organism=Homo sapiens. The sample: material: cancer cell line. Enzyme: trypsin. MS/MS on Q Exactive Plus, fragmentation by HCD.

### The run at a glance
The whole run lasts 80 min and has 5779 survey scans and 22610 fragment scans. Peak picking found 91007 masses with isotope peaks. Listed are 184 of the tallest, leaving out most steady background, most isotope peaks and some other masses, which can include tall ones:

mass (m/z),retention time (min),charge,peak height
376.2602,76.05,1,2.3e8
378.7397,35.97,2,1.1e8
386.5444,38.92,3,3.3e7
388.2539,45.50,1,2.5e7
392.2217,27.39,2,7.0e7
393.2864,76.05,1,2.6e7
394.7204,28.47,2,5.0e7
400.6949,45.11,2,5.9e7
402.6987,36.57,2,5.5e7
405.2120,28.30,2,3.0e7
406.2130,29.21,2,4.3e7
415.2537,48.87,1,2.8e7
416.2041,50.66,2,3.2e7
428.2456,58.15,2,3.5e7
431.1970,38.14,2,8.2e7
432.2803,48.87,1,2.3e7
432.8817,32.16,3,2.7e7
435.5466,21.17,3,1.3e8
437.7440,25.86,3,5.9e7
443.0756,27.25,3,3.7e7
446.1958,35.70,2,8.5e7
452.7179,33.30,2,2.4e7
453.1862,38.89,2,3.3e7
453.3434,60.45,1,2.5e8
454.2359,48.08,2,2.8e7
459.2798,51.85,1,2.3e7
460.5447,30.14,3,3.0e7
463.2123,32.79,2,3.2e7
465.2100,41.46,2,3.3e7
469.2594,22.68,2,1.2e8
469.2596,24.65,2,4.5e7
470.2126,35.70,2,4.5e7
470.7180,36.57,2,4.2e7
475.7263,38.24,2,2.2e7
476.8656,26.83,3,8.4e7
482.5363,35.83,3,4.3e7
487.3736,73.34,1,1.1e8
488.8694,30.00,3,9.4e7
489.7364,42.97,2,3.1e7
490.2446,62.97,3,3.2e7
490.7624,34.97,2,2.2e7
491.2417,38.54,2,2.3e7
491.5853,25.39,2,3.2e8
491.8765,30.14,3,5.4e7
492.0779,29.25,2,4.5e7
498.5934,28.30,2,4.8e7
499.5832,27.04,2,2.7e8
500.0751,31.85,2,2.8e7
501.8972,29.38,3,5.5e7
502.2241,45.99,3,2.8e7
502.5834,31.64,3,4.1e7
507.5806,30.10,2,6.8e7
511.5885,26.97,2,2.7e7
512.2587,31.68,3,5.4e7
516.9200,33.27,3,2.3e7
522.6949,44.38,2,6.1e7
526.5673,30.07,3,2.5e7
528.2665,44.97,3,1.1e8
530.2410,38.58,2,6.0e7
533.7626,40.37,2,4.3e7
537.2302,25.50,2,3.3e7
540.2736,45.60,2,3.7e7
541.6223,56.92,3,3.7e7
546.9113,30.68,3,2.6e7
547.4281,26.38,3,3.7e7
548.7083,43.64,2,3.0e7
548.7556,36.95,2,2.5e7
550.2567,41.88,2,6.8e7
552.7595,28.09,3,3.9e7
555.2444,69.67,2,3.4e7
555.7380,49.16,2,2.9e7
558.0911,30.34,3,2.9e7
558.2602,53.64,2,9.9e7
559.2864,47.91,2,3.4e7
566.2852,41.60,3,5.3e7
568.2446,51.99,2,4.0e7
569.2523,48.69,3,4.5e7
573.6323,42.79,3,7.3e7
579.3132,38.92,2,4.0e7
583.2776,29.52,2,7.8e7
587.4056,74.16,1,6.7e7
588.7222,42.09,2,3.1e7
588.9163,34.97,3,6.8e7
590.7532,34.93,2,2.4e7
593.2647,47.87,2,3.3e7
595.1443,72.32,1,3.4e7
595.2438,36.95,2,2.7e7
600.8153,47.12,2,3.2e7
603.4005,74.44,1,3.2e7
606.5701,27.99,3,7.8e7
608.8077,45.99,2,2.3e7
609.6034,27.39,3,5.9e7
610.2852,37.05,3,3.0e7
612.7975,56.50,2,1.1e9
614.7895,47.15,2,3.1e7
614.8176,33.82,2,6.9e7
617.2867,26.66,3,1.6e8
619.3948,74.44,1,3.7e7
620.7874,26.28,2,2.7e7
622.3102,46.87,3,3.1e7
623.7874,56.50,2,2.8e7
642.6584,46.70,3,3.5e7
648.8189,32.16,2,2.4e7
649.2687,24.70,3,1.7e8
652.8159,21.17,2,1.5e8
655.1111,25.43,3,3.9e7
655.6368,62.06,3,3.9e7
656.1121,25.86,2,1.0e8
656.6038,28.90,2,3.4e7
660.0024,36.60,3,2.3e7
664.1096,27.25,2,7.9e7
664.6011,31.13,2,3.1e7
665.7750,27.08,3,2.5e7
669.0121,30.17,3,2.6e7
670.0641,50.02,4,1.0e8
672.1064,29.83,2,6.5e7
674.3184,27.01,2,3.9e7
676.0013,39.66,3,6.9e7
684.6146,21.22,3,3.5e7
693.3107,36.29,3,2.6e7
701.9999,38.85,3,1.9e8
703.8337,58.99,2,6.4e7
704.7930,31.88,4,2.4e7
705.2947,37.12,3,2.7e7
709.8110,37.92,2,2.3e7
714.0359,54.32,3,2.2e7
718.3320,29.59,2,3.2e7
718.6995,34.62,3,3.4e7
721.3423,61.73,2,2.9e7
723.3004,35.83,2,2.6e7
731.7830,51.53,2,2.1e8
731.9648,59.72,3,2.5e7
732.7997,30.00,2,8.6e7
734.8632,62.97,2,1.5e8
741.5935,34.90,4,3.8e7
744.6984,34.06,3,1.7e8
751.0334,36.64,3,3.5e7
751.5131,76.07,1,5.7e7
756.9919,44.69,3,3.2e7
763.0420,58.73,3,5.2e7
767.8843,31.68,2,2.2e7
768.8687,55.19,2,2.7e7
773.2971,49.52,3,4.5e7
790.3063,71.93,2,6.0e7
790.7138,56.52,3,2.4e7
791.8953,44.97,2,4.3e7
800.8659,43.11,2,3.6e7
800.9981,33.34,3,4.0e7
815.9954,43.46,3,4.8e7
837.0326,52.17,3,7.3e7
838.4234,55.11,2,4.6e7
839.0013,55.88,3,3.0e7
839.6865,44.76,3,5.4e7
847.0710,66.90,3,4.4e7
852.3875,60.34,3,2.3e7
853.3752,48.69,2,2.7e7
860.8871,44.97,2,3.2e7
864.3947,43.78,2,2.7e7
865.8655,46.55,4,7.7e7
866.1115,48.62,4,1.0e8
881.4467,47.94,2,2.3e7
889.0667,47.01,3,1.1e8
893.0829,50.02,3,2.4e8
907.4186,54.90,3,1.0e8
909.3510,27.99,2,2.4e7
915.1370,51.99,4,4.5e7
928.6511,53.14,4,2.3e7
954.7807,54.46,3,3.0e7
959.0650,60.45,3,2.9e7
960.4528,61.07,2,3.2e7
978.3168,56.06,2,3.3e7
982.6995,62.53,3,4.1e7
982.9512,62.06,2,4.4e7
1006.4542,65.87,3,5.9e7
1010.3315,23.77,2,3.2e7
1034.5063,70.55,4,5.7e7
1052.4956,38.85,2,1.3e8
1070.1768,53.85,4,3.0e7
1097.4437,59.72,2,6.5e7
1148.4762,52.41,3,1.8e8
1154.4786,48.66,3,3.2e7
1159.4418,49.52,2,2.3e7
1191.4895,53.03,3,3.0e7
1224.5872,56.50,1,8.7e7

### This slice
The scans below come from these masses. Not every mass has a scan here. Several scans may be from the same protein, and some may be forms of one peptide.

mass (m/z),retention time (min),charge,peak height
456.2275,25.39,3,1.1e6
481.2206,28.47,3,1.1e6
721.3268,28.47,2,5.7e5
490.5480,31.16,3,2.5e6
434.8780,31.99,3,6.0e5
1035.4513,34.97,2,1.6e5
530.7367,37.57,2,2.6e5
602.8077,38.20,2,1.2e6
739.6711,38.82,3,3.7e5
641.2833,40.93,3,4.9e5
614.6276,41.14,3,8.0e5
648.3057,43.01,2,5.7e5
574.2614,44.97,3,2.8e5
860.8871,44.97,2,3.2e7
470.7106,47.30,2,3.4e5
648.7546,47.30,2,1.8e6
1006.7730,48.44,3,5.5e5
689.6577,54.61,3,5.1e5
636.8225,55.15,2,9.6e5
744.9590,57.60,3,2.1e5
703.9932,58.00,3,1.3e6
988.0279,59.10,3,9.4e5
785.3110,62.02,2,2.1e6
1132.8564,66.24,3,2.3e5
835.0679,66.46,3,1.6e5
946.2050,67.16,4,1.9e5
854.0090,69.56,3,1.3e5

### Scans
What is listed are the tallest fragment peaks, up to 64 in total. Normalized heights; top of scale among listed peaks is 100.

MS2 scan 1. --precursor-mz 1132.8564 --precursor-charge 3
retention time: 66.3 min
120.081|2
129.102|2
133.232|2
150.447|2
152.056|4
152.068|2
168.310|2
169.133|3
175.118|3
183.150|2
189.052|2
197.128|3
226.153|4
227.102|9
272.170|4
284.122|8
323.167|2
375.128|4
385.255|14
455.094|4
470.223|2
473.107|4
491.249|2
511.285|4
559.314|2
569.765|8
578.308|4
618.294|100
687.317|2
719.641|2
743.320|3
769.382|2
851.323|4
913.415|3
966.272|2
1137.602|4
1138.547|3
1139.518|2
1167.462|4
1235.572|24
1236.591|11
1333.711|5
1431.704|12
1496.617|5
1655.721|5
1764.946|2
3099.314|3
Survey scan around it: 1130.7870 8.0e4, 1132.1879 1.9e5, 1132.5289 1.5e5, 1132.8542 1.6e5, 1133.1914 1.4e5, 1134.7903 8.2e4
Peak labels: 618.294 = y10^2, 1235.572 = y10, 385.255 = y3, 1431.704 = y12, 227.102 = int EP, 569.765 = y9^2, 284.122 = int PEG, 1496.617 = b12, 272.170 = y2, 226.153 = int PK, 1138.547 = y9, 913.415 = y7, 197.128 = b2-18, 175.118 = y1, 743.320 = y5, 470.223 = int DPKE
Top candidate: LTDPKEDPIY[Phospho]DEPEGLAPVPPQGLY[Phospho]DLPR selected as M+2
Estimated probability: 0.60
Runners-up: LT[Phospho]DPKEDPIYDEPEGLAPVPPQGLY[Phospho]DLPR selected as M+2 (0.25)
Protein: Docking protein 1 (DOK1, Q99704)

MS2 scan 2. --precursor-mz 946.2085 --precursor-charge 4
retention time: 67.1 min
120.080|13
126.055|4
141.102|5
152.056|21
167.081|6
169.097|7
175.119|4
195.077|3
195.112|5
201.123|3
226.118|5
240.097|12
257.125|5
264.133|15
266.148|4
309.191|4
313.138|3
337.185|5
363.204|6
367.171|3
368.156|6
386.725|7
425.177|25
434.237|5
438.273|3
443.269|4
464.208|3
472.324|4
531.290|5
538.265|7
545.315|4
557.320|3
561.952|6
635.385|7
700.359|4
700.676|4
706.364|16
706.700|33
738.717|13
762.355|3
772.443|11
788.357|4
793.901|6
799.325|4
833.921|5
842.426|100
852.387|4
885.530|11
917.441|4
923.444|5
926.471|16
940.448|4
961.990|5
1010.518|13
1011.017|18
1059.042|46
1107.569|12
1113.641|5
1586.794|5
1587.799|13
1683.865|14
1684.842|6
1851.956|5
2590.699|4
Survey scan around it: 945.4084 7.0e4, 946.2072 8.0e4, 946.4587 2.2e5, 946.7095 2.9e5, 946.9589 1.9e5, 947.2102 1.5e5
Peak labels: 842.426 = y14^2, 1059.042 = y19^2, 706.700 = y19^3 13C, 425.177 = b4-17, 1011.017 = y18^2 13C, 926.471 = y16^2, 706.364 = y19^3, 1683.865 = y14, 738.717 = y20^3, 120.080 = immonium F, 1010.518 = y18^2, 1107.569 = y20^2, 240.097 = b2-17, 772.443 = y6, 885.530 = y7, 169.097 = int PA, 635.385 = y5, 386.725 = y6^2, 538.265 = b5-17, 793.901 = y13^2, 368.156 = b3-17, 561.952 = y14^3, 363.204 = int PPPA, 1586.794 = y13, 195.112 = int PP, 337.185 = int PAPA, 1113.641 = y9, 257.125 = b2, 141.102 = int PA-28, 961.990 = y17^2, 1851.956 = y16, 833.921 = y14-17^2, 434.237 = int PPAPA, 531.290 = int PPPAPA, 940.448 = b9, 472.324 = y4, 175.119 = y1, 266.148 = int PPA, 852.387 = b8-17, 443.269 = y7^2, 557.320 = y9^2, 367.171 = b3-18
Top candidate: QQQGLQDAAFSNLS[Phospho]PPPAPAPPC[Carbamidomethyl]TDLDLHYLALR
Estimated probability: 0.70
Runners-up: QQQGLQDAAFS[Phospho]NLSPPPAPAPPC[Carbamidomethyl]TDLDLHYLALR (0.20)
Protein: TANK-binding kinase 1-binding protein 1 (TBKBP1, A7MCY6)

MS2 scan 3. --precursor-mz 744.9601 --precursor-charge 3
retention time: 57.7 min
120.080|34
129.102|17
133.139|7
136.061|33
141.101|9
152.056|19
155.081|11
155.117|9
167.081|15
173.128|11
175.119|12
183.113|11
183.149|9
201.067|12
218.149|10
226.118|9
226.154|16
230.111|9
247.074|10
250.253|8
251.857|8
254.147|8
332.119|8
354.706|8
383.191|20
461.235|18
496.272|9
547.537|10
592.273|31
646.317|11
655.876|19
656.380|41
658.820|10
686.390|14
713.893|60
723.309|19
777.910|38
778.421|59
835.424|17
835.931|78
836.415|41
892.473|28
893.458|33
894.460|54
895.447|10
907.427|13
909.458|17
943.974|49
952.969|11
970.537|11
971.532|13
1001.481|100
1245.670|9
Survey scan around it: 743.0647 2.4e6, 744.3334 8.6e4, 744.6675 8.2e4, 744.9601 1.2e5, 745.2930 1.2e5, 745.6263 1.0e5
Peak labels: 836.415 = y8, 592.273 = y6, 723.309 = y7, 461.235 = y5, 129.102 = y1-18, 907.427 = y9, 218.149 = y2
Top candidate: KSSLDS[Phospho]NSS[Phospho]EMAIMMGADAK
Estimated probability: 0.10
Runners-up: KSSLDSNS[Phospho]S[Phospho]EMAIMMGADAK (0.10); KS[Phospho]SLDS[Phospho]NSSEMAIMMGADAK (0.10); KS[Phospho]SLDSNSS[Phospho]EMAIMMGADAK (0.10)
Protein: DENN domain-containing protein 4C (DENND4C, Q5VZ89), if the peptide is right

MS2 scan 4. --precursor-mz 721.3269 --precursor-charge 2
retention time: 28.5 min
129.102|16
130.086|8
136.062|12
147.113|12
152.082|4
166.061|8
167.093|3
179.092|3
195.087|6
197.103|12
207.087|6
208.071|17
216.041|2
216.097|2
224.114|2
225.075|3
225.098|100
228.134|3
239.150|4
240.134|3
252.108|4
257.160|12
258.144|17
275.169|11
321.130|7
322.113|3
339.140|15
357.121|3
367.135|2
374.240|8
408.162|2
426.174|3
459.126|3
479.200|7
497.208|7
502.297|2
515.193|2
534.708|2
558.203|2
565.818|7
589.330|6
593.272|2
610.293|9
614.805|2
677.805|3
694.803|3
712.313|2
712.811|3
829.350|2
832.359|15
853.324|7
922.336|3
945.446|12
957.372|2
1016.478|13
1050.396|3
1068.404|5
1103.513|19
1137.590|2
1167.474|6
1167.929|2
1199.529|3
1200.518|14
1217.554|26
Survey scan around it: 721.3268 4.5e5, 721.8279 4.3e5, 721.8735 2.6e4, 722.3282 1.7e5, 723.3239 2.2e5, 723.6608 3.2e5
Peak labels: 225.098 = b2, 1217.554 = y10, 1103.513 = y9, 258.144 = y2-17, 129.102 = y1-18, 339.140 = b3, 832.359 = y6, 1200.518 = y10-17, 1016.478 = y8, 945.446 = y7, 147.113 = y1, 257.160 = y2-18, 197.103 = a2, 275.169 = y2, 610.293 = b6, 374.240 = y3, 130.086 = y1-17, 321.130 = b3-18, 853.324 = b7, 497.208 = b5, 479.200 = b5-18, 589.330 = y5, 207.087 = b2-18, 1167.474 = b10, 1068.404 = b9, 252.108 = int HN, 426.174 = b4, 712.811 = parent-17^2, 1050.396 = b9-18, 922.336 = b8-18, 677.805 = y11^2, 357.121 = int LY[Phospho], 322.113 = b3-17, 228.134 = int QV, 459.126 = int Y[Phospho]SQ, 712.313 = parent-18^2, 224.114 = int HN-28, 593.272 = b6-17, 408.162 = b4-18, 216.097 = int SQ, 515.193 = int SALY[Phospho], 502.297 = y4, 534.708 = b9^2, 216.041 = immonium Y(ph)
Top candidate: SHNSALY[Phospho]SQVQK
Estimated probability: 0.99
Protein: Docking protein 1 (DOK1, Q99704)

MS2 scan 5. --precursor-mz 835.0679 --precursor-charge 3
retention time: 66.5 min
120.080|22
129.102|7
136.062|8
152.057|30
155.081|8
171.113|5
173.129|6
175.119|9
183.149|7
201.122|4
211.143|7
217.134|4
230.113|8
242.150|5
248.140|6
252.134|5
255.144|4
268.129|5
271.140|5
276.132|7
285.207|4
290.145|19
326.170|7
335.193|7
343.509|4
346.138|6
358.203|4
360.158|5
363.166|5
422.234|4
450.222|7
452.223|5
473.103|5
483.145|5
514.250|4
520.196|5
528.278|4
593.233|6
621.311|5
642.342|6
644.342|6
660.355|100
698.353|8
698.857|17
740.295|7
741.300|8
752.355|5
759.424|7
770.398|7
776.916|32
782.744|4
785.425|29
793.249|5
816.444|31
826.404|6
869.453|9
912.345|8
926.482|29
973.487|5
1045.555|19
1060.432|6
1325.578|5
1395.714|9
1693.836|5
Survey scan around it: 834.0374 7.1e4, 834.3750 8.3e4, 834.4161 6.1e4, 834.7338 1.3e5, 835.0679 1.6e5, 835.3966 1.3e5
Peak labels: 660.355 = y6, 816.444 = y8, 926.482 = y9-18, 120.080 = immonium F, 1045.555 = y10, 326.170 = int PLD, 450.222 = y4, 335.193 = y3, 129.102 = y1-18, 759.424 = y7, 276.132 = b2, 248.140 = a2, 642.342 = y6-18, 346.138 = b3-17, 363.166 = b3, 514.250 = int PLDTS
Top candidate: QFSPTMS[Phospho]PTLSSITQGVPLDTSK selected as M+1
Estimated probability: 0.65
Runners-up: QFSPTMSPTLS[Phospho]SITQGVPLDTSK selected as M+1 (0.10); QFSPTMSPTLSS[Phospho]ITQGVPLDTSK selected as M+1 (0.05); QFSPT[Phospho]MSPTLSSITQGVPLDTSK selected as M+1 (0.05)
Protein: CREB-regulated transcription coactivator 2 (CRTC2, Q53ET0)

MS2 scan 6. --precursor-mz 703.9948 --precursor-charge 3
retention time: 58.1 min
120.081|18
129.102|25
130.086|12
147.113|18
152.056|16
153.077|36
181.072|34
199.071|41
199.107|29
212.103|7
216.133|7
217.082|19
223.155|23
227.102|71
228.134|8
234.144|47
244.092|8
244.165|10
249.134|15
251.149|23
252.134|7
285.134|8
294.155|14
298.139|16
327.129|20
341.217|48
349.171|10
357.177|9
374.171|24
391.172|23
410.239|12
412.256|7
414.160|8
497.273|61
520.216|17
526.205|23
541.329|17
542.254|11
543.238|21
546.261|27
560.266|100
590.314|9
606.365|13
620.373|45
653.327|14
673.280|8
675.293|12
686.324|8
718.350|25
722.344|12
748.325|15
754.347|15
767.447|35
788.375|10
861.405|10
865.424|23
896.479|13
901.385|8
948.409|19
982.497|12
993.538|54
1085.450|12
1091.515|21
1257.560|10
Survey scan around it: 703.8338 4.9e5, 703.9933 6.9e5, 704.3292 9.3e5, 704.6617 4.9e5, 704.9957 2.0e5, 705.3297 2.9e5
Peak labels: 560.266 = y5, 234.144 = y2, 153.077 = a1, 181.072 = b1, 129.102 = y1-18, 374.171 = b6-18^2, 526.205 = int HC[Carbamidomethyl]ID, 391.172 = b3-17, 543.238 = y9^2, 327.129 = int DPN, 948.409 = y8, 120.081 = immonium F, 147.113 = y1, 520.216 = b4-17, 748.325 = b6-17, 294.155 = b2, 130.086 = y1-17, 675.293 = y6, 542.254 = y5-18, 349.171 = y3, 861.405 = b7-17, 788.375 = y7, 357.177 = int LNE, 414.160 = int PNDS, 216.133 = y2-18
Top candidate: [Carbamyl]-HLNEIDLFHC[Carbamidomethyl]IDPNDSK
Estimated probability: 0.85
Protein: Prostaglandin E synthase 3 (PTGES3, Q15185)

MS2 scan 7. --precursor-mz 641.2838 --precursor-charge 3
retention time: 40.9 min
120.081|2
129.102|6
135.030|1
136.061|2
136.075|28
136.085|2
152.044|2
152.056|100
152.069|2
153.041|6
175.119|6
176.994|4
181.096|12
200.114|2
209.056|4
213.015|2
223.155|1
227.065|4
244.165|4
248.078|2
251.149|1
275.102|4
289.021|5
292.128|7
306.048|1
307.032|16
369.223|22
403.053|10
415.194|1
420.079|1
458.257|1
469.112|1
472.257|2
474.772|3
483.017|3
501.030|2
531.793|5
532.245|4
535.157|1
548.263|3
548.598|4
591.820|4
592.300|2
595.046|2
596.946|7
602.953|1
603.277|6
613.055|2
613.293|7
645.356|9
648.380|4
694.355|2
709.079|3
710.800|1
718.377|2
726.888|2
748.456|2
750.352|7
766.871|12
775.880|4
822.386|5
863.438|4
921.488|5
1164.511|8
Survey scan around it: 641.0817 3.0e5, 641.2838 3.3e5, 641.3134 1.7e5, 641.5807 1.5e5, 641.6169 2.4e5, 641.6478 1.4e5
Peak labels: 136.075 = immonium Y, 369.223 = y3, 766.871 = y14-98^2, 645.356 = y13-98^2, 292.128 = b2, 175.119 = y1, 531.793 = y10-98^2, 648.380 = y6-98, 275.102 = b2-17, 474.772 = y9-98^2, 535.157 = b3
Top candidate: YQY[Phospho]GGLNSGRPVT[Phospho]PPR
Estimated probability: 0.80
Runners-up: YQY[Phospho]GGLNS[Phospho]GRPVTPPR (0.05)
Protein: Serine/threonine-protein phosphatase PP1-beta catalytic subunit (PPP1CB, P62140)

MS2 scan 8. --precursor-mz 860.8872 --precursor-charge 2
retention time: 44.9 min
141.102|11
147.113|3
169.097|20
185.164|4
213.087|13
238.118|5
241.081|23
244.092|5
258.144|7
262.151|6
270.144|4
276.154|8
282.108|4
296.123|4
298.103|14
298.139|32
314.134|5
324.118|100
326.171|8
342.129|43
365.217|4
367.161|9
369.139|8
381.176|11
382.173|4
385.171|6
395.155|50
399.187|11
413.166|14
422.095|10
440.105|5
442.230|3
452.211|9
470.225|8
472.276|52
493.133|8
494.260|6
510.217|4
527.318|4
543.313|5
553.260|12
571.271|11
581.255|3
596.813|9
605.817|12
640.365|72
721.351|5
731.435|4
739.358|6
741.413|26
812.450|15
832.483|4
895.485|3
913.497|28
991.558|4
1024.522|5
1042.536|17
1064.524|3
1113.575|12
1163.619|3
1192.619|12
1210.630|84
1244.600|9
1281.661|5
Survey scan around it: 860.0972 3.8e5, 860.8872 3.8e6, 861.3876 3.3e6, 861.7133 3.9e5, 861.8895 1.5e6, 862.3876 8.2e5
Peak labels: 1210.630 = y12, 640.365 = y6, 472.276 = y4, 342.129 = b3-98, 298.139 = int PAE, 913.497 = y9, 741.413 = y7, 241.081 = b2-98, 169.097 = int AP, 1042.536 = y10, 812.450 = y8, 413.166 = b4-98, 605.817 = y12^2, 1113.575 = y11, 1192.619 = y12-18, 571.271 = int PAETAT, 141.102 = int AP-28, 399.187 = int ETAP, 422.095 = b3-18, 596.813 = y12-18^2, 470.225 = int PAETA, 326.171 = int PVE, 276.154 = y2, 493.133 = b4-18, 258.144 = y2-18, 494.260 = int PAPVE, 440.105 = b3, 543.313 = y5, 1024.522 = y10-18, 1281.661 = y13, 270.144 = int TAP, 510.217 = b5-98, 365.217 = int PAPV, 581.255 = b6-98, 147.113 = y1, 895.485 = y9-18
Top candidate: [Acetyl]-S[Phospho]ETAPAETATPAPVEK
Estimated probability: 0.95
Protein: Histone H1.5 (H1-5, P16401)

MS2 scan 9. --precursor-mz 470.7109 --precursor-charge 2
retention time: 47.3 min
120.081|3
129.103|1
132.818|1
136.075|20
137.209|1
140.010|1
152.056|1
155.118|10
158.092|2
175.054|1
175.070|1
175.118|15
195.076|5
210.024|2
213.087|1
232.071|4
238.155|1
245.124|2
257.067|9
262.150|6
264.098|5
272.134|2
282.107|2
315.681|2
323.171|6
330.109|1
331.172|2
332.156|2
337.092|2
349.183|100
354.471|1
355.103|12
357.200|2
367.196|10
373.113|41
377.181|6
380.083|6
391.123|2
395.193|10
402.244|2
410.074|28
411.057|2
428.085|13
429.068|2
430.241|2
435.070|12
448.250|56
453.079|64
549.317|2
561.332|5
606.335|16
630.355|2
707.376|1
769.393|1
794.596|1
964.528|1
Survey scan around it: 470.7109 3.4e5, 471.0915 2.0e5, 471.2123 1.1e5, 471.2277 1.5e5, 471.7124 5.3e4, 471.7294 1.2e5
Peak labels: 349.183 = y3, 448.250 = y4, 175.118 = y1, 395.193 = b4-98, 380.083 = b3, 262.150 = y2, 561.332 = y5, 195.076 = b2-18, 158.092 = y1-17, 332.156 = y3-17, 430.241 = y4-18, 282.107 = b3-98, 245.124 = y2-17, 315.681 = y6-98^2, 331.172 = y3-18, 630.355 = y6-98, 213.087 = b2, 175.070 = int SS
Top candidate: [Gln->pyro-Glu]-QTS[Phospho]LVSSR
Estimated probability: 0.98
Protein: SNW domain-containing protein 1 (SNW1, Q13573)

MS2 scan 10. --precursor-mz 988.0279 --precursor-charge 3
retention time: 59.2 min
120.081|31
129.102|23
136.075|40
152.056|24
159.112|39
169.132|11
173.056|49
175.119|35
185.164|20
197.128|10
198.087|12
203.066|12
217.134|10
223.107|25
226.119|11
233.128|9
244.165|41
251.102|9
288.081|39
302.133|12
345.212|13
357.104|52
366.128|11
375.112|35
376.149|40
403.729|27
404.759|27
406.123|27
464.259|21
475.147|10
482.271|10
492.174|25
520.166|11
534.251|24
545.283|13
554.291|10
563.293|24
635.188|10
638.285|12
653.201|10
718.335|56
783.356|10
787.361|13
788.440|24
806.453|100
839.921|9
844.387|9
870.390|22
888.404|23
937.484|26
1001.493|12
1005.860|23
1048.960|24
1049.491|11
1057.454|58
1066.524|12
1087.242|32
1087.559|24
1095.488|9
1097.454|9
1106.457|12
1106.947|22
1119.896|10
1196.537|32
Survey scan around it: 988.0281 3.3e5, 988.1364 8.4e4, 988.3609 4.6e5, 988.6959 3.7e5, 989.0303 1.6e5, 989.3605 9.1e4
Peak labels: 806.453 = y7, 357.104 = b4-18, 173.056 = b2, 244.165 = y2, 136.075 = immonium Y, 376.149 = int YDP, 288.081 = b3, 375.112 = b4, 120.081 = immonium F, 403.729 = y7^2, 937.484 = y8, 223.107 = int SY-28, 788.440 = y7-18, 563.293 = int PQVHT, 129.102 = y1-18, 464.259 = y4-18, 345.212 = y3, 1106.457 = y18-98^2, 203.066 = int DS, 1066.524 = y9, 226.119 = int PQ, 1049.491 = y9-17, 366.128 = int DSY, 520.166 = b5-18, 635.188 = b6-18, 653.201 = b6, 482.271 = y4, 233.128 = y4-17^2, 251.102 = int SY
Top candidate: DGDSYDPYDFS[Phospho]DT[Phospho]EEEMPQVHTPK
Estimated probability: 0.35
Runners-up: DGDSYDPY[Phospho]DFS[Phospho]DTEEEMPQVHTPK (0.30); DGDSYDPY[Phospho]DFSDT[Phospho]EEEMPQVHTPK (0.25)
Protein: DNA replication licensing factor MCM3 (MCM3, P25205)

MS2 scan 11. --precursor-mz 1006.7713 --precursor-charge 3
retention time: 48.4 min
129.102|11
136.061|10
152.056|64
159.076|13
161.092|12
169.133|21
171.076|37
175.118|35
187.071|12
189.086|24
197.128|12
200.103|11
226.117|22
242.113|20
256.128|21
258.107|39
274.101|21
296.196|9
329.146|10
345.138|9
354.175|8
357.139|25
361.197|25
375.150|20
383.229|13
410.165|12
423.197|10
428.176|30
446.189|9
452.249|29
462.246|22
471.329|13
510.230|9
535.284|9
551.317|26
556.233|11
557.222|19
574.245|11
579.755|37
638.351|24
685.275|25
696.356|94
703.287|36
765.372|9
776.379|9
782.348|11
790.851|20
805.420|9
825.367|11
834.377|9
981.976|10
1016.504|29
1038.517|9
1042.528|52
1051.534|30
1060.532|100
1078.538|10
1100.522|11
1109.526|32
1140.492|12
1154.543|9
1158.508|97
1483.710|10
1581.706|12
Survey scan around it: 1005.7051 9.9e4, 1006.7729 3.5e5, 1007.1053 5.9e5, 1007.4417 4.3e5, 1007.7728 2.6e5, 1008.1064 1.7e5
Peak labels: 1060.532 = y9-98, 1158.508 = y9, 696.356 = y5, 258.107 = int QE, 171.076 = b2-18, 579.755 = y9^2, 703.287 = b7, 175.118 = y1, 1109.526 = y20-98^2, 428.176 = b5-18, 452.249 = int PASPV, 551.317 = int PASPVV, 361.197 = y2, 357.139 = b4-18, 685.275 = b7-18, 189.086 = b2, 226.117 = int PQ, 462.246 = y3, 274.101 = int SAD, 256.128 = int PAS, 169.133 = int PV-28, 790.851 = y13-98^2, 375.150 = b4, 242.113 = b3-18, 557.222 = b6-17, 159.076 = int SA, 383.229 = int SPVV, 187.071 = int AD, 161.092 = a2, 197.128 = int PV, 1140.492 = y9-18, 200.103 = int AQ, 556.233 = b6-18, 574.245 = b6, 329.146 = int AQE, 446.189 = b5, 345.138 = int SADA, 765.372 = y6-98, 296.196 = int PVV, 354.175 = int PQQ
Top candidate: TSADAQEPASPVVSPQQS[Phospho]PPTS[Phospho]PHTWR
Estimated probability: 0.90
Runners-up: TSADAQEPASPVVS[Phospho]PQQSPPTS[Phospho]PHTWR (0.05)
Protein: RalBP1-associated Eps domain-containing protein 1 (REPS1, Q96D71)

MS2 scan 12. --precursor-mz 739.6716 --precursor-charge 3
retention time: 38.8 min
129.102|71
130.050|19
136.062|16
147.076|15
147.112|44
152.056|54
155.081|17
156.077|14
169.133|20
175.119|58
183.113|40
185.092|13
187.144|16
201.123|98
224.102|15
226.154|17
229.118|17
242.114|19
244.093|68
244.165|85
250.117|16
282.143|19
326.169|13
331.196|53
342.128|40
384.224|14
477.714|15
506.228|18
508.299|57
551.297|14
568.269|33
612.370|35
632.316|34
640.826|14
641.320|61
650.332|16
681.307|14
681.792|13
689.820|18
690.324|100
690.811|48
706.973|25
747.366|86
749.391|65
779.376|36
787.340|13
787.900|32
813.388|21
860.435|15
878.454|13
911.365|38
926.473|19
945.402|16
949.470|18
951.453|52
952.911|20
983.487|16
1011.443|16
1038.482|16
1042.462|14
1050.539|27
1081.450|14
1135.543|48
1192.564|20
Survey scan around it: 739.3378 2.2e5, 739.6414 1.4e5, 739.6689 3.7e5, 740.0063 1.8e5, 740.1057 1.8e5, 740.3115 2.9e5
Peak labels: 747.366 = y9, 129.102 = y1-18, 951.453 = y11, 1135.543 = y13, 147.112 = y1, 183.113 = b2-17, 911.365 = b11, 568.269 = y13^2, 813.388 = b11-98, 1192.564 = y14, 242.114 = int GPS, 926.473 = b12-98, 983.487 = b13-98, 1038.482 = y12, 224.102 = int GPS-18, 1081.450 = b13
Top candidate: KASGS[Phospho]GGGSAALGPSGFGPSGGSGTK selected as M+1
Estimated probability: 0.35
Runners-up: KAS[Phospho]GSGGGSAALGPSGFGPSGGSGTK selected as M+1 (0.30); KASGSGGGS[Phospho]AALGPSGFGPSGGSGTK selected as M+1 (0.25)
Protein: Bromodomain-containing protein 2 (BRD2, P25440)

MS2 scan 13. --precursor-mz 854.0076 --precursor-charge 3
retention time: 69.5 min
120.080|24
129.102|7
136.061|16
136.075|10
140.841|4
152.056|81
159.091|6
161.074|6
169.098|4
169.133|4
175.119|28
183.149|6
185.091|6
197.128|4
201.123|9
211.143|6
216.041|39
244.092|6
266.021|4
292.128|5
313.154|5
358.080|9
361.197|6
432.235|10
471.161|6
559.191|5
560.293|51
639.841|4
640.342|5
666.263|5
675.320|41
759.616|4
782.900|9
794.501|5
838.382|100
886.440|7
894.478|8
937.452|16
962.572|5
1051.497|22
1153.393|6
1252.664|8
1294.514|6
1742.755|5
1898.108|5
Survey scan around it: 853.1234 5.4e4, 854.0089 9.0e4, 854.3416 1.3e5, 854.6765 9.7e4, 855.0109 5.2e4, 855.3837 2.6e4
Peak labels: 838.382 = y6, 560.293 = y4, 675.320 = y5, 216.041 = immonium Y(ph), 175.119 = y1, 120.080 = immonium F, 1051.497 = y8, 937.452 = y7, 432.235 = y3, 136.075 = immonium Y, 358.080 = int Y[Phospho]N, 471.161 = int IY[Phospho]N, 159.091 = immonium W, 361.197 = y2, 1294.514 = y9, 244.092 = int DQ, 161.074 = a2, 292.128 = int SGF
Top candidate: GMDSGFAGGEDEIY[Phospho]NVYDQAWR
Estimated probability: 0.95
Protein: SNW domain-containing protein 1 (SNW1, Q13573)

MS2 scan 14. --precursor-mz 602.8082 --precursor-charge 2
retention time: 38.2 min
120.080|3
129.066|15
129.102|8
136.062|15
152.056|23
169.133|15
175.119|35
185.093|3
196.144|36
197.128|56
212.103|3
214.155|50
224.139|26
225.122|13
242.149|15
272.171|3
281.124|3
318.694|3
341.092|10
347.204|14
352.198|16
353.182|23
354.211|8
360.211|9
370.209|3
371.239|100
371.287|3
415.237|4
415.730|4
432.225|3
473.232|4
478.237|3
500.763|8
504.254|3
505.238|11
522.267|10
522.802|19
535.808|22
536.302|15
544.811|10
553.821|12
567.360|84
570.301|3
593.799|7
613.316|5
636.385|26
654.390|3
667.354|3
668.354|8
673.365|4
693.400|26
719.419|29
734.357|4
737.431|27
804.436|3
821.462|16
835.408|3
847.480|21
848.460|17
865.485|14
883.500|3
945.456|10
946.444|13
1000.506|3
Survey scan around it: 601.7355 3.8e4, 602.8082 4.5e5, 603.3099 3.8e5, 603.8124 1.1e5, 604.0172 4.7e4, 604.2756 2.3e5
Peak labels: 371.239 = y3, 567.360 = y5, 197.128 = int PV, 214.155 = a2, 175.119 = y1, 737.431 = y7-98, 224.139 = b2-18, 636.385 = y6-98, 353.182 = b3-17, 352.198 = b3-18, 242.149 = b2, 169.133 = int PV-28, 865.485 = y8-98, 946.444 = y8-17, 225.122 = b2-17, 553.821 = parent-98^2, 945.456 = y8-18, 354.211 = y3-17, 593.799 = parent-18^2, 734.357 = y6, 473.232 = y8-18^2, 318.694 = y6-98^2, 370.209 = b3, 835.408 = y7
Top candidate: QIQTS[Phospho]PVPVR
Estimated probability: 0.99
Protein: Serine/threonine-protein kinase LATS2 (LATS2, Q9NRM7)

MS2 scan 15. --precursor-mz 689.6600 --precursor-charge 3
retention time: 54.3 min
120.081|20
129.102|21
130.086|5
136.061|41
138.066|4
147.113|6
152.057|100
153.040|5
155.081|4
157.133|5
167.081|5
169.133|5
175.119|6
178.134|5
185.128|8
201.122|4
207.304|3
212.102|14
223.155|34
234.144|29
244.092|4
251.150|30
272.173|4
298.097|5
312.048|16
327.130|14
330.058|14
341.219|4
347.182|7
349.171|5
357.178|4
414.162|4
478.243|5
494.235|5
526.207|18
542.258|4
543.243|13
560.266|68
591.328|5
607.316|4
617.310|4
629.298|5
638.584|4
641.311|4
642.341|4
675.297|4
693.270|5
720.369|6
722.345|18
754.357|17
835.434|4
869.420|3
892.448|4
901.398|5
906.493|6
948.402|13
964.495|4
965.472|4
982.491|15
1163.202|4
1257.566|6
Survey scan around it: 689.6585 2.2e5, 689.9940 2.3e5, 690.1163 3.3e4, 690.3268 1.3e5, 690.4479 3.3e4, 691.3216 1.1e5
Relative to scan 6, this peptide measures about 43.00 Da lighter. Recurring here: scan 6's y1, y2, y3, y5, y6, y8 and y9^2. Moved by the same mass: scan 6's b2 to 251.150.
Peak labels: 560.266 = y5, 223.155 = a2, 251.150 = b2, 234.144 = y2, 129.102 = y1-18, 120.081 = immonium F, 526.207 = int HC[Carbamidomethyl]ID, 722.345 = b6, 754.357 = b12^2, 982.491 = b8, 327.130 = int DPN, 212.102 = int PN, 948.402 = y8, 543.243 = y9^2, 347.182 = b3-18, 147.113 = y1, 349.171 = y3, 130.086 = y1-17, 494.235 = b4, 298.097 = int HC[Carbamidomethyl], 835.434 = b7, 675.297 = y6, 244.092 = int NE, 964.495 = b8-18, 542.258 = y5-18, 357.178 = int LNE, 414.162 = int PNDS, 607.316 = b5, 965.472 = y16^2
Top candidate: HLNEIDLFHC[Carbamidomethyl]IDPNDSK
Estimated probability: 0.99
Protein: Prostaglandin E synthase 3 (PTGES3, Q15185)

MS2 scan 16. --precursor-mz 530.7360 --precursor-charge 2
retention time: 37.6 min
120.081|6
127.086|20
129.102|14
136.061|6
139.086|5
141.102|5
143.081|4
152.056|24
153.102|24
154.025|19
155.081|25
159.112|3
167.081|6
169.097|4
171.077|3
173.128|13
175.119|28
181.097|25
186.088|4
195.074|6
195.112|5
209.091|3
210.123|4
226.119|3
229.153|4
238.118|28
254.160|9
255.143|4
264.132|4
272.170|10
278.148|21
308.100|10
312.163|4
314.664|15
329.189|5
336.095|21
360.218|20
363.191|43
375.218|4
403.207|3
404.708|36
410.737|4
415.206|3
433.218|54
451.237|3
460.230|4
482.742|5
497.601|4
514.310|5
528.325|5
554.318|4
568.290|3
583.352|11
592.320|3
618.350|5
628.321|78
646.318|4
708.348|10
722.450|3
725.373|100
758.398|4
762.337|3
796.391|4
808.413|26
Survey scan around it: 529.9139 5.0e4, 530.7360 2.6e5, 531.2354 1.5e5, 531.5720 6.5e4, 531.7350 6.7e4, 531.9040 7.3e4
Peak labels: 725.373 = y7, 628.321 = y6, 363.191 = y7^2, 404.708 = y8-98^2, 238.118 = b3-98, 175.119 = y1, 808.413 = y8-98, 155.081 = b2, 336.095 = b3, 127.086 = a2, 314.664 = y6^2, 708.348 = y7-17, 272.170 = y2, 308.100 = a3, 254.160 = y2-18, 141.102 = int PA-28, 195.112 = int PP, 329.189 = y3, 255.143 = y2-17, 169.097 = int PA, 460.230 = y4, 312.163 = y3-17
Top candidate: GPT[Phospho]PPAMGPR
Estimated probability: 0.99
Protein: MAP7 domain-containing protein 1 (MAP7D1, Q3KQU3)

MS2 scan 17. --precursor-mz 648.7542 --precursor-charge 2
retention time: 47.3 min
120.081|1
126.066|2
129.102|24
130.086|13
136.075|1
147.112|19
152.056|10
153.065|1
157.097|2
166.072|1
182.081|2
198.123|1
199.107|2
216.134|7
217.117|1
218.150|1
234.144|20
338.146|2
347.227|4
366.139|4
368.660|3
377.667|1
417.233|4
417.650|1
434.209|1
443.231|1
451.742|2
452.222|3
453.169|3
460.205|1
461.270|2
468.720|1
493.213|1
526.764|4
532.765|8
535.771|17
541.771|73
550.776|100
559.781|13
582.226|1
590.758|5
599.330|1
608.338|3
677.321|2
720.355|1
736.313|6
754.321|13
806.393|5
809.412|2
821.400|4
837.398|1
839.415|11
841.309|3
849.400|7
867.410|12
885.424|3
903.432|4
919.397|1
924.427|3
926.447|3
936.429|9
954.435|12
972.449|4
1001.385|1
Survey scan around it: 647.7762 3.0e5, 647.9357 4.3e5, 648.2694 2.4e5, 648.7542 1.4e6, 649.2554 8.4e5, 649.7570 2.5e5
Peak labels: 129.102 = y1-18, 234.144 = y2, 147.112 = y1, 130.086 = y1-17, 216.134 = y2-18, 347.227 = y3, 417.233 = y7-98^2, 608.338 = y5, 461.270 = y4, 217.117 = y2-17, 120.081 = immonium F
Top candidate: [Gln->pyro-Glu]-QSS[Phospho]S[Phospho]RFNLSK
Estimated probability: 0.50
Runners-up: [Gln->pyro-Glu]-QS[Phospho]SS[Phospho]RFNLSK (0.40); [Gln->pyro-Glu]-QS[Phospho]S[Phospho]SRFNLSK (0.05)
Protein: Serine/threonine-protein phosphatase 2A 56 kDa regulatory subunit delta isoform (PPP2R5D, Q14738)

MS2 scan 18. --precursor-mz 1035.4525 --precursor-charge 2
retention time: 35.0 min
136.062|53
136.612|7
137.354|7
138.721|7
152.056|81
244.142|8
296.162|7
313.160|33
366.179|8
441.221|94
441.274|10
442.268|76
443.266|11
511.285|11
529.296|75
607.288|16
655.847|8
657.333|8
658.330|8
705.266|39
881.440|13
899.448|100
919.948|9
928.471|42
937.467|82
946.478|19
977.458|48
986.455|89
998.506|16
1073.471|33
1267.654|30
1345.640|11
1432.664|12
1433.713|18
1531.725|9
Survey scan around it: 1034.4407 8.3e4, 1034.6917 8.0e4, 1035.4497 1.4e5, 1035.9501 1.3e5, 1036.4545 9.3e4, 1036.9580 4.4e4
Peak labels: 899.448 = y9, 441.221 = b4-98, 986.455 = parent-98^2, 442.268 = y4, 529.296 = y5, 705.266 = b6-98, 1073.471 = b10-98, 313.160 = b3-98, 1267.654 = y13, 1433.713 = y15-98, 998.506 = y10, 881.440 = y9-18, 511.285 = y5-18, 1531.725 = y15, 244.142 = b2, 296.162 = int PPT
Top candidate: RSS[Phospho]QPS[Phospho]PTAVPASDSPPTK
Estimated probability: 0.70
Runners-up: RS[Phospho]SQPS[Phospho]PTAVPASDSPPTK (0.15)
Protein: MAP7 domain-containing protein 1 (MAP7D1, Q3KQU3)

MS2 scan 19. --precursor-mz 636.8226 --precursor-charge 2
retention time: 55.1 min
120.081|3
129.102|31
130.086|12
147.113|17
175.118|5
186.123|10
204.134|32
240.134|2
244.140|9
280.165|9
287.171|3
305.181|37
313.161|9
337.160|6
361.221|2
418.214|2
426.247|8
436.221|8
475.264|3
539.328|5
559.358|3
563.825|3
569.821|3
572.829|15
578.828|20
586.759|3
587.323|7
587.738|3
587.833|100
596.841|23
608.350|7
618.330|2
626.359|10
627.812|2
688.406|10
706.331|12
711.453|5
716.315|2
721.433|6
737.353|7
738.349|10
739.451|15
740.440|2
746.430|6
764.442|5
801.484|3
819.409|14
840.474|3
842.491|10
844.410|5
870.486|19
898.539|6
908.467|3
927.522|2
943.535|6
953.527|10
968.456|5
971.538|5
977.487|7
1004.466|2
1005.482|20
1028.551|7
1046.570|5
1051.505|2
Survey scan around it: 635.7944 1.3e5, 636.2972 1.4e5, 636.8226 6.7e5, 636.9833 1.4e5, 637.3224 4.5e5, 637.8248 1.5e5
Peak labels: 587.833 = parent-98^2, 305.181 = y3, 204.134 = y2, 129.102 = y1-18, 870.486 = b8-98, 147.113 = y1, 739.451 = b7-98, 819.409 = b7-18, 130.086 = y1-17, 706.331 = b6-18, 186.123 = y2-18, 626.359 = b6-98, 313.161 = b3-98, 244.140 = b2, 436.221 = y4, 426.247 = b4-98, 1028.551 = b10-98, 971.538 = b9-98, 968.456 = b8, 539.328 = b5-98, 287.171 = y3-18, 1051.505 = b9-18, 618.330 = y6-18, 627.812 = parent-18^2, 418.214 = y4-18
Top candidate: RSS[Phospho]LLSLMTGK
Estimated probability: 0.90
Runners-up: RS[Phospho]SLLSLMTGK (0.05)
Protein: Rab11 family-interacting protein 1 (RAB11FIP1, Q6WKZ4)

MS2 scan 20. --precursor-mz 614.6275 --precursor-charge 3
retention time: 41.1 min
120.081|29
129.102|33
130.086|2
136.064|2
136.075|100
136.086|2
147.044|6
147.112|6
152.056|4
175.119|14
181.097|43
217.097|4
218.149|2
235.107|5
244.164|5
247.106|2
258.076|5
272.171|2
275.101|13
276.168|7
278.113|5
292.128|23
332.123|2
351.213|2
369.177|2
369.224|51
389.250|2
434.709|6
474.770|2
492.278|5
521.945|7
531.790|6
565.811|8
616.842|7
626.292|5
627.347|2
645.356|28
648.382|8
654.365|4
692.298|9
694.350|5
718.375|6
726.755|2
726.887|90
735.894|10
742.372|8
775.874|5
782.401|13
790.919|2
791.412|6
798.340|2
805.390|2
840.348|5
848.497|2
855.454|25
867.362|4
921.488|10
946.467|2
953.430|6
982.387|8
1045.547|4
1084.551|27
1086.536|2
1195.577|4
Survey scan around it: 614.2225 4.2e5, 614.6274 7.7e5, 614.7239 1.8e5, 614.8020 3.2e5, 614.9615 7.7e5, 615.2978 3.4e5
Peak labels: 136.075 = immonium Y, 726.887 = y14-98^2, 369.224 = y3, 645.356 = y13-98^2, 292.128 = b2, 175.119 = y1, 275.101 = b2-17, 648.382 = y6-98, 276.168 = y5-98^2, 616.842 = y12-98^2, 531.790 = y10-98^2, 775.874 = y14^2, 694.350 = y13^2, 278.113 = int YGG, 790.919 = y15-98^2, 351.213 = y3-18, 474.770 = y9-98^2, 272.171 = y2
Top candidate: YQYGGLNSGRPVT[Phospho]PPR
Estimated probability: 0.95
Protein: Serine/threonine-protein phosphatase PP1-beta catalytic subunit (PPP1CB, P62140)

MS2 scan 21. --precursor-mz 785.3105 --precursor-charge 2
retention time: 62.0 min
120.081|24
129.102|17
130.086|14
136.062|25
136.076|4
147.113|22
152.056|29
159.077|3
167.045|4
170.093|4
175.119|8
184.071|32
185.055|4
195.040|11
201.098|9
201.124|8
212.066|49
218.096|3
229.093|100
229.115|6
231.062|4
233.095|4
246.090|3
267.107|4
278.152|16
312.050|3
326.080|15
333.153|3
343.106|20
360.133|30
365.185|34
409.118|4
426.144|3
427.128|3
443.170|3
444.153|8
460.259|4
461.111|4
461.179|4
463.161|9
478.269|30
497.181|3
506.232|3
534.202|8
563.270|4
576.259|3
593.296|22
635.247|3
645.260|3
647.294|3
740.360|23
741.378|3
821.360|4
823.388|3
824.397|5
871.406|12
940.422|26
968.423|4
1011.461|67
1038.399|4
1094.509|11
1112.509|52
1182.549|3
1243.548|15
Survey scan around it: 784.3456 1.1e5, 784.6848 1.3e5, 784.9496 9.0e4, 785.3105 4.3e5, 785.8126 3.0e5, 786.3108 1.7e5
Peak labels: 229.093 = b2, 1011.461 = y9-98, 1112.509 = y10-98, 212.066 = b2-17, 365.185 = y3, 478.269 = y4, 360.133 = b3, 940.422 = y8-98, 120.081 = immonium F, 740.360 = y6, 147.113 = y1, 593.296 = y5, 343.106 = b3-17, 129.102 = y1-18, 278.152 = y2, 1243.548 = y11-98, 130.086 = y1-17, 871.406 = y7, 201.098 = a2, 444.153 = b4-17, 201.124 = int LS, 461.179 = b4, 1038.399 = y8, 233.095 = int MT, 460.259 = y4-18, 443.170 = b4-18, 506.232 = y9-98^2, 218.096 = int NM-28, 246.090 = int NM
Top candidate: NNMTAS[Phospho]MFDLSMK
Estimated probability: 0.99
Protein: Rab11 family-interacting protein 1 (RAB11FIP1, Q6WKZ4) (or a close relative)

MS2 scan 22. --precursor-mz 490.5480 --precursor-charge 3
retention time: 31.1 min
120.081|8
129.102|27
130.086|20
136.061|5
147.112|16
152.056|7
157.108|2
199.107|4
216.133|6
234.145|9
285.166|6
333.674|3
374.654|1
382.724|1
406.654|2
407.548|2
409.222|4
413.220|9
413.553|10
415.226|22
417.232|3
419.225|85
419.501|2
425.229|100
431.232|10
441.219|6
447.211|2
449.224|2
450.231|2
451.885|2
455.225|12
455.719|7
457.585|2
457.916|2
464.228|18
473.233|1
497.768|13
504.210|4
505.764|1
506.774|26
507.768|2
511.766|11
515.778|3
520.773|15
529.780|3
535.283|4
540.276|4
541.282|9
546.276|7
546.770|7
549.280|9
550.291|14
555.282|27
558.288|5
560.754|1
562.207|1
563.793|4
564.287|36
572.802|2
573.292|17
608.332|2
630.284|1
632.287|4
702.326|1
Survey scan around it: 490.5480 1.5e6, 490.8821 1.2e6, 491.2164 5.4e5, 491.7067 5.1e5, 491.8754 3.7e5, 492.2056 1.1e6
Peak labels: 129.102 = y1-18, 130.086 = y1-17, 147.112 = y1, 234.145 = y2, 120.081 = immonium F, 285.166 = b2, 216.133 = y2-18, 441.219 = b4-98, 417.232 = y7-98^2, 382.724 = y6^2, 562.207 = b8^2
Top candidate: RQSS[Phospho]S[Phospho]RFNLSK
Estimated probability: 0.45
Runners-up: RQS[Phospho]SS[Phospho]RFNLSK (0.40)
Protein: Serine/threonine-protein phosphatase 2A 56 kDa regulatory subunit delta isoform (PPP2R5D, Q14738), if the peptide is right

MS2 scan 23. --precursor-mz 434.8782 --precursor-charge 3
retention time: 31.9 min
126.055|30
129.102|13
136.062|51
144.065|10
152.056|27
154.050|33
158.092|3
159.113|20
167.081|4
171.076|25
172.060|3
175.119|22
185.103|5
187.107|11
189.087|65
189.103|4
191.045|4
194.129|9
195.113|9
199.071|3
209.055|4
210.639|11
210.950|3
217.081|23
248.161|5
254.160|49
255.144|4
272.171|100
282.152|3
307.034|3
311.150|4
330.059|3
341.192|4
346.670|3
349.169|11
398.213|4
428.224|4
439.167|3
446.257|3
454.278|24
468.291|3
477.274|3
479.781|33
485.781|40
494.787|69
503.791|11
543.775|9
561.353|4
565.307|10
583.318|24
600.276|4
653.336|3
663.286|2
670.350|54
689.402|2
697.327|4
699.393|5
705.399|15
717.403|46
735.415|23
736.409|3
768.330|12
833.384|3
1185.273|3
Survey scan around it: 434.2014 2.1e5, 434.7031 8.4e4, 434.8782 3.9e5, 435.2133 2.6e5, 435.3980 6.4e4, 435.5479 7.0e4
Peak labels: 272.171 = y2, 494.787 = y9-98^2, 189.087 = a2, 254.160 = y2-18, 217.081 = b2, 735.415 = y7-98, 175.119 = y1, 543.775 = y9^2, 341.192 = y3-98, 561.353 = int PRPPI, 428.224 = y4-98, 255.144 = y2-17, 199.071 = b2-18, 158.092 = y1-17, 439.167 = y3, 446.257 = y8-98^2, 833.384 = y7
Top candidate: SEPRPPISS[Phospho]PR
Estimated probability: 0.98
Protein: Rab11 family-interacting protein 1 (RAB11FIP1, Q6WKZ4)

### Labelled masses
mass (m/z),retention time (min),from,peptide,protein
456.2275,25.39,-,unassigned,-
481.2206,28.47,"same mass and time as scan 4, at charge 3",SHNSALY[Phospho]SQVQK,DOK1
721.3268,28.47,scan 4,SHNSALY[Phospho]SQVQK,DOK1
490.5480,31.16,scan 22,RQSS[Phospho]S[Phospho]RFNLSK (only a guess),"PPP2R5D, if the peptide is right"
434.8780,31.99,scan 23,SEPRPPISS[Phospho]PR,RAB11FIP1
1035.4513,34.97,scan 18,RSS[Phospho]QPS[Phospho]PTAVPASDSPPTK (site uncertain),MAP7D1
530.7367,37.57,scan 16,GPT[Phospho]PPAMGPR,MAP7D1
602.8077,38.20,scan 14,QIQTS[Phospho]PVPVR,LATS2
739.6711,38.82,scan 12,KASGS[Phospho]GGGSAALGPSGFGPSGGSGTK selected as M+1 (site uncertain),BRD2
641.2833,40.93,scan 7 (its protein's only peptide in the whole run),YQY[Phospho]GGLNSGRPVT[Phospho]PPR (site uncertain),PPP1CB (rests on one peptide)
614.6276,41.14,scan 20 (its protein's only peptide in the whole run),YQYGGLNSGRPVT[Phospho]PPR,PPP1CB (rests on one peptide)
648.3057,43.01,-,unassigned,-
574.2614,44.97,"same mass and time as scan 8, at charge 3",[Acetyl]-S[Phospho]ETAPAETATPAPVEK,H1-5
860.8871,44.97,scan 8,[Acetyl]-S[Phospho]ETAPAETATPAPVEK,H1-5
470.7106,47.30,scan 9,[Gln->pyro-Glu]-QTS[Phospho]LVSSR,SNW1
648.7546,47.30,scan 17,[Gln->pyro-Glu]-QSS[Phospho]S[Phospho]RFNLSK (site uncertain),PPP2R5D
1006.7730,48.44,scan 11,TSADAQEPASPVVSPQQS[Phospho]PPTS[Phospho]PHTWR (site uncertain),REPS1
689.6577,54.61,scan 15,HLNEIDLFHC[Carbamidomethyl]IDPNDSK,PTGES3
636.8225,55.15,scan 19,RSS[Phospho]LLSLMTGK (site uncertain),RAB11FIP1
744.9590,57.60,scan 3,KSSLDS[Phospho]NSS[Phospho]EMAIMMGADAK (only a guess),"DENND4C, if the peptide is right"
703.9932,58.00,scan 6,[Carbamyl]-HLNEIDLFHC[Carbamidomethyl]IDPNDSK,PTGES3
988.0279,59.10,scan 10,DGDSYDPYDFS[Phospho]DT[Phospho]EEEMPQVHTPK (site uncertain),MCM3
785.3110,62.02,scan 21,NNMTAS[Phospho]MFDLSMK,RAB11FIP1 (or a close relative)
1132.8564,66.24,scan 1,LTDPKEDPIY[Phospho]DEPEGLAPVPPQGLY[Phospho]DLPR selected as M+2 (site uncertain),DOK1
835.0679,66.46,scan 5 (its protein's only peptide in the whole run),QFSPTMS[Phospho]PTLSSITQGVPLDTSK selected as M+1 (site uncertain),CRTC2 (rests on one peptide)
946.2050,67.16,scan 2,QQQGLQDAAFSNLS[Phospho]PPPAPAPPC[Carbamidomethyl]TDLDLHYLALR (site uncertain),TBKBP1
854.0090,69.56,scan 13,GMDSGFAGGEDEIY[Phospho]NVYDQAWR,SNW1

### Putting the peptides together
- Scans 1 and 4: 2 peptides of Docking protein 1 (DOK1, Q99704). These scans cover residues 353-381 and 443-454 of its 481 residues.
- Scans 9 and 13: 2 peptides of SNW domain-containing protein 1 (SNW1, Q13573). These scans cover residues 31-38 and 417-438 of its 536 residues.
- Scans 16 and 18: 2 peptides of MAP7 domain-containing protein 1 (MAP7D1, Q3KQU3). These scans cover residues 95-104 and 111-129 of its 841 residues.
- Scans 19, 21 and 23: 3 peptides of Rab11 family-interacting protein 1 (RAB11FIP1, Q6WKZ4). These scans cover residues 151-163, 433-443 and 521-531 of its 1283 residues. 1 of the peptides could also come from a close relative.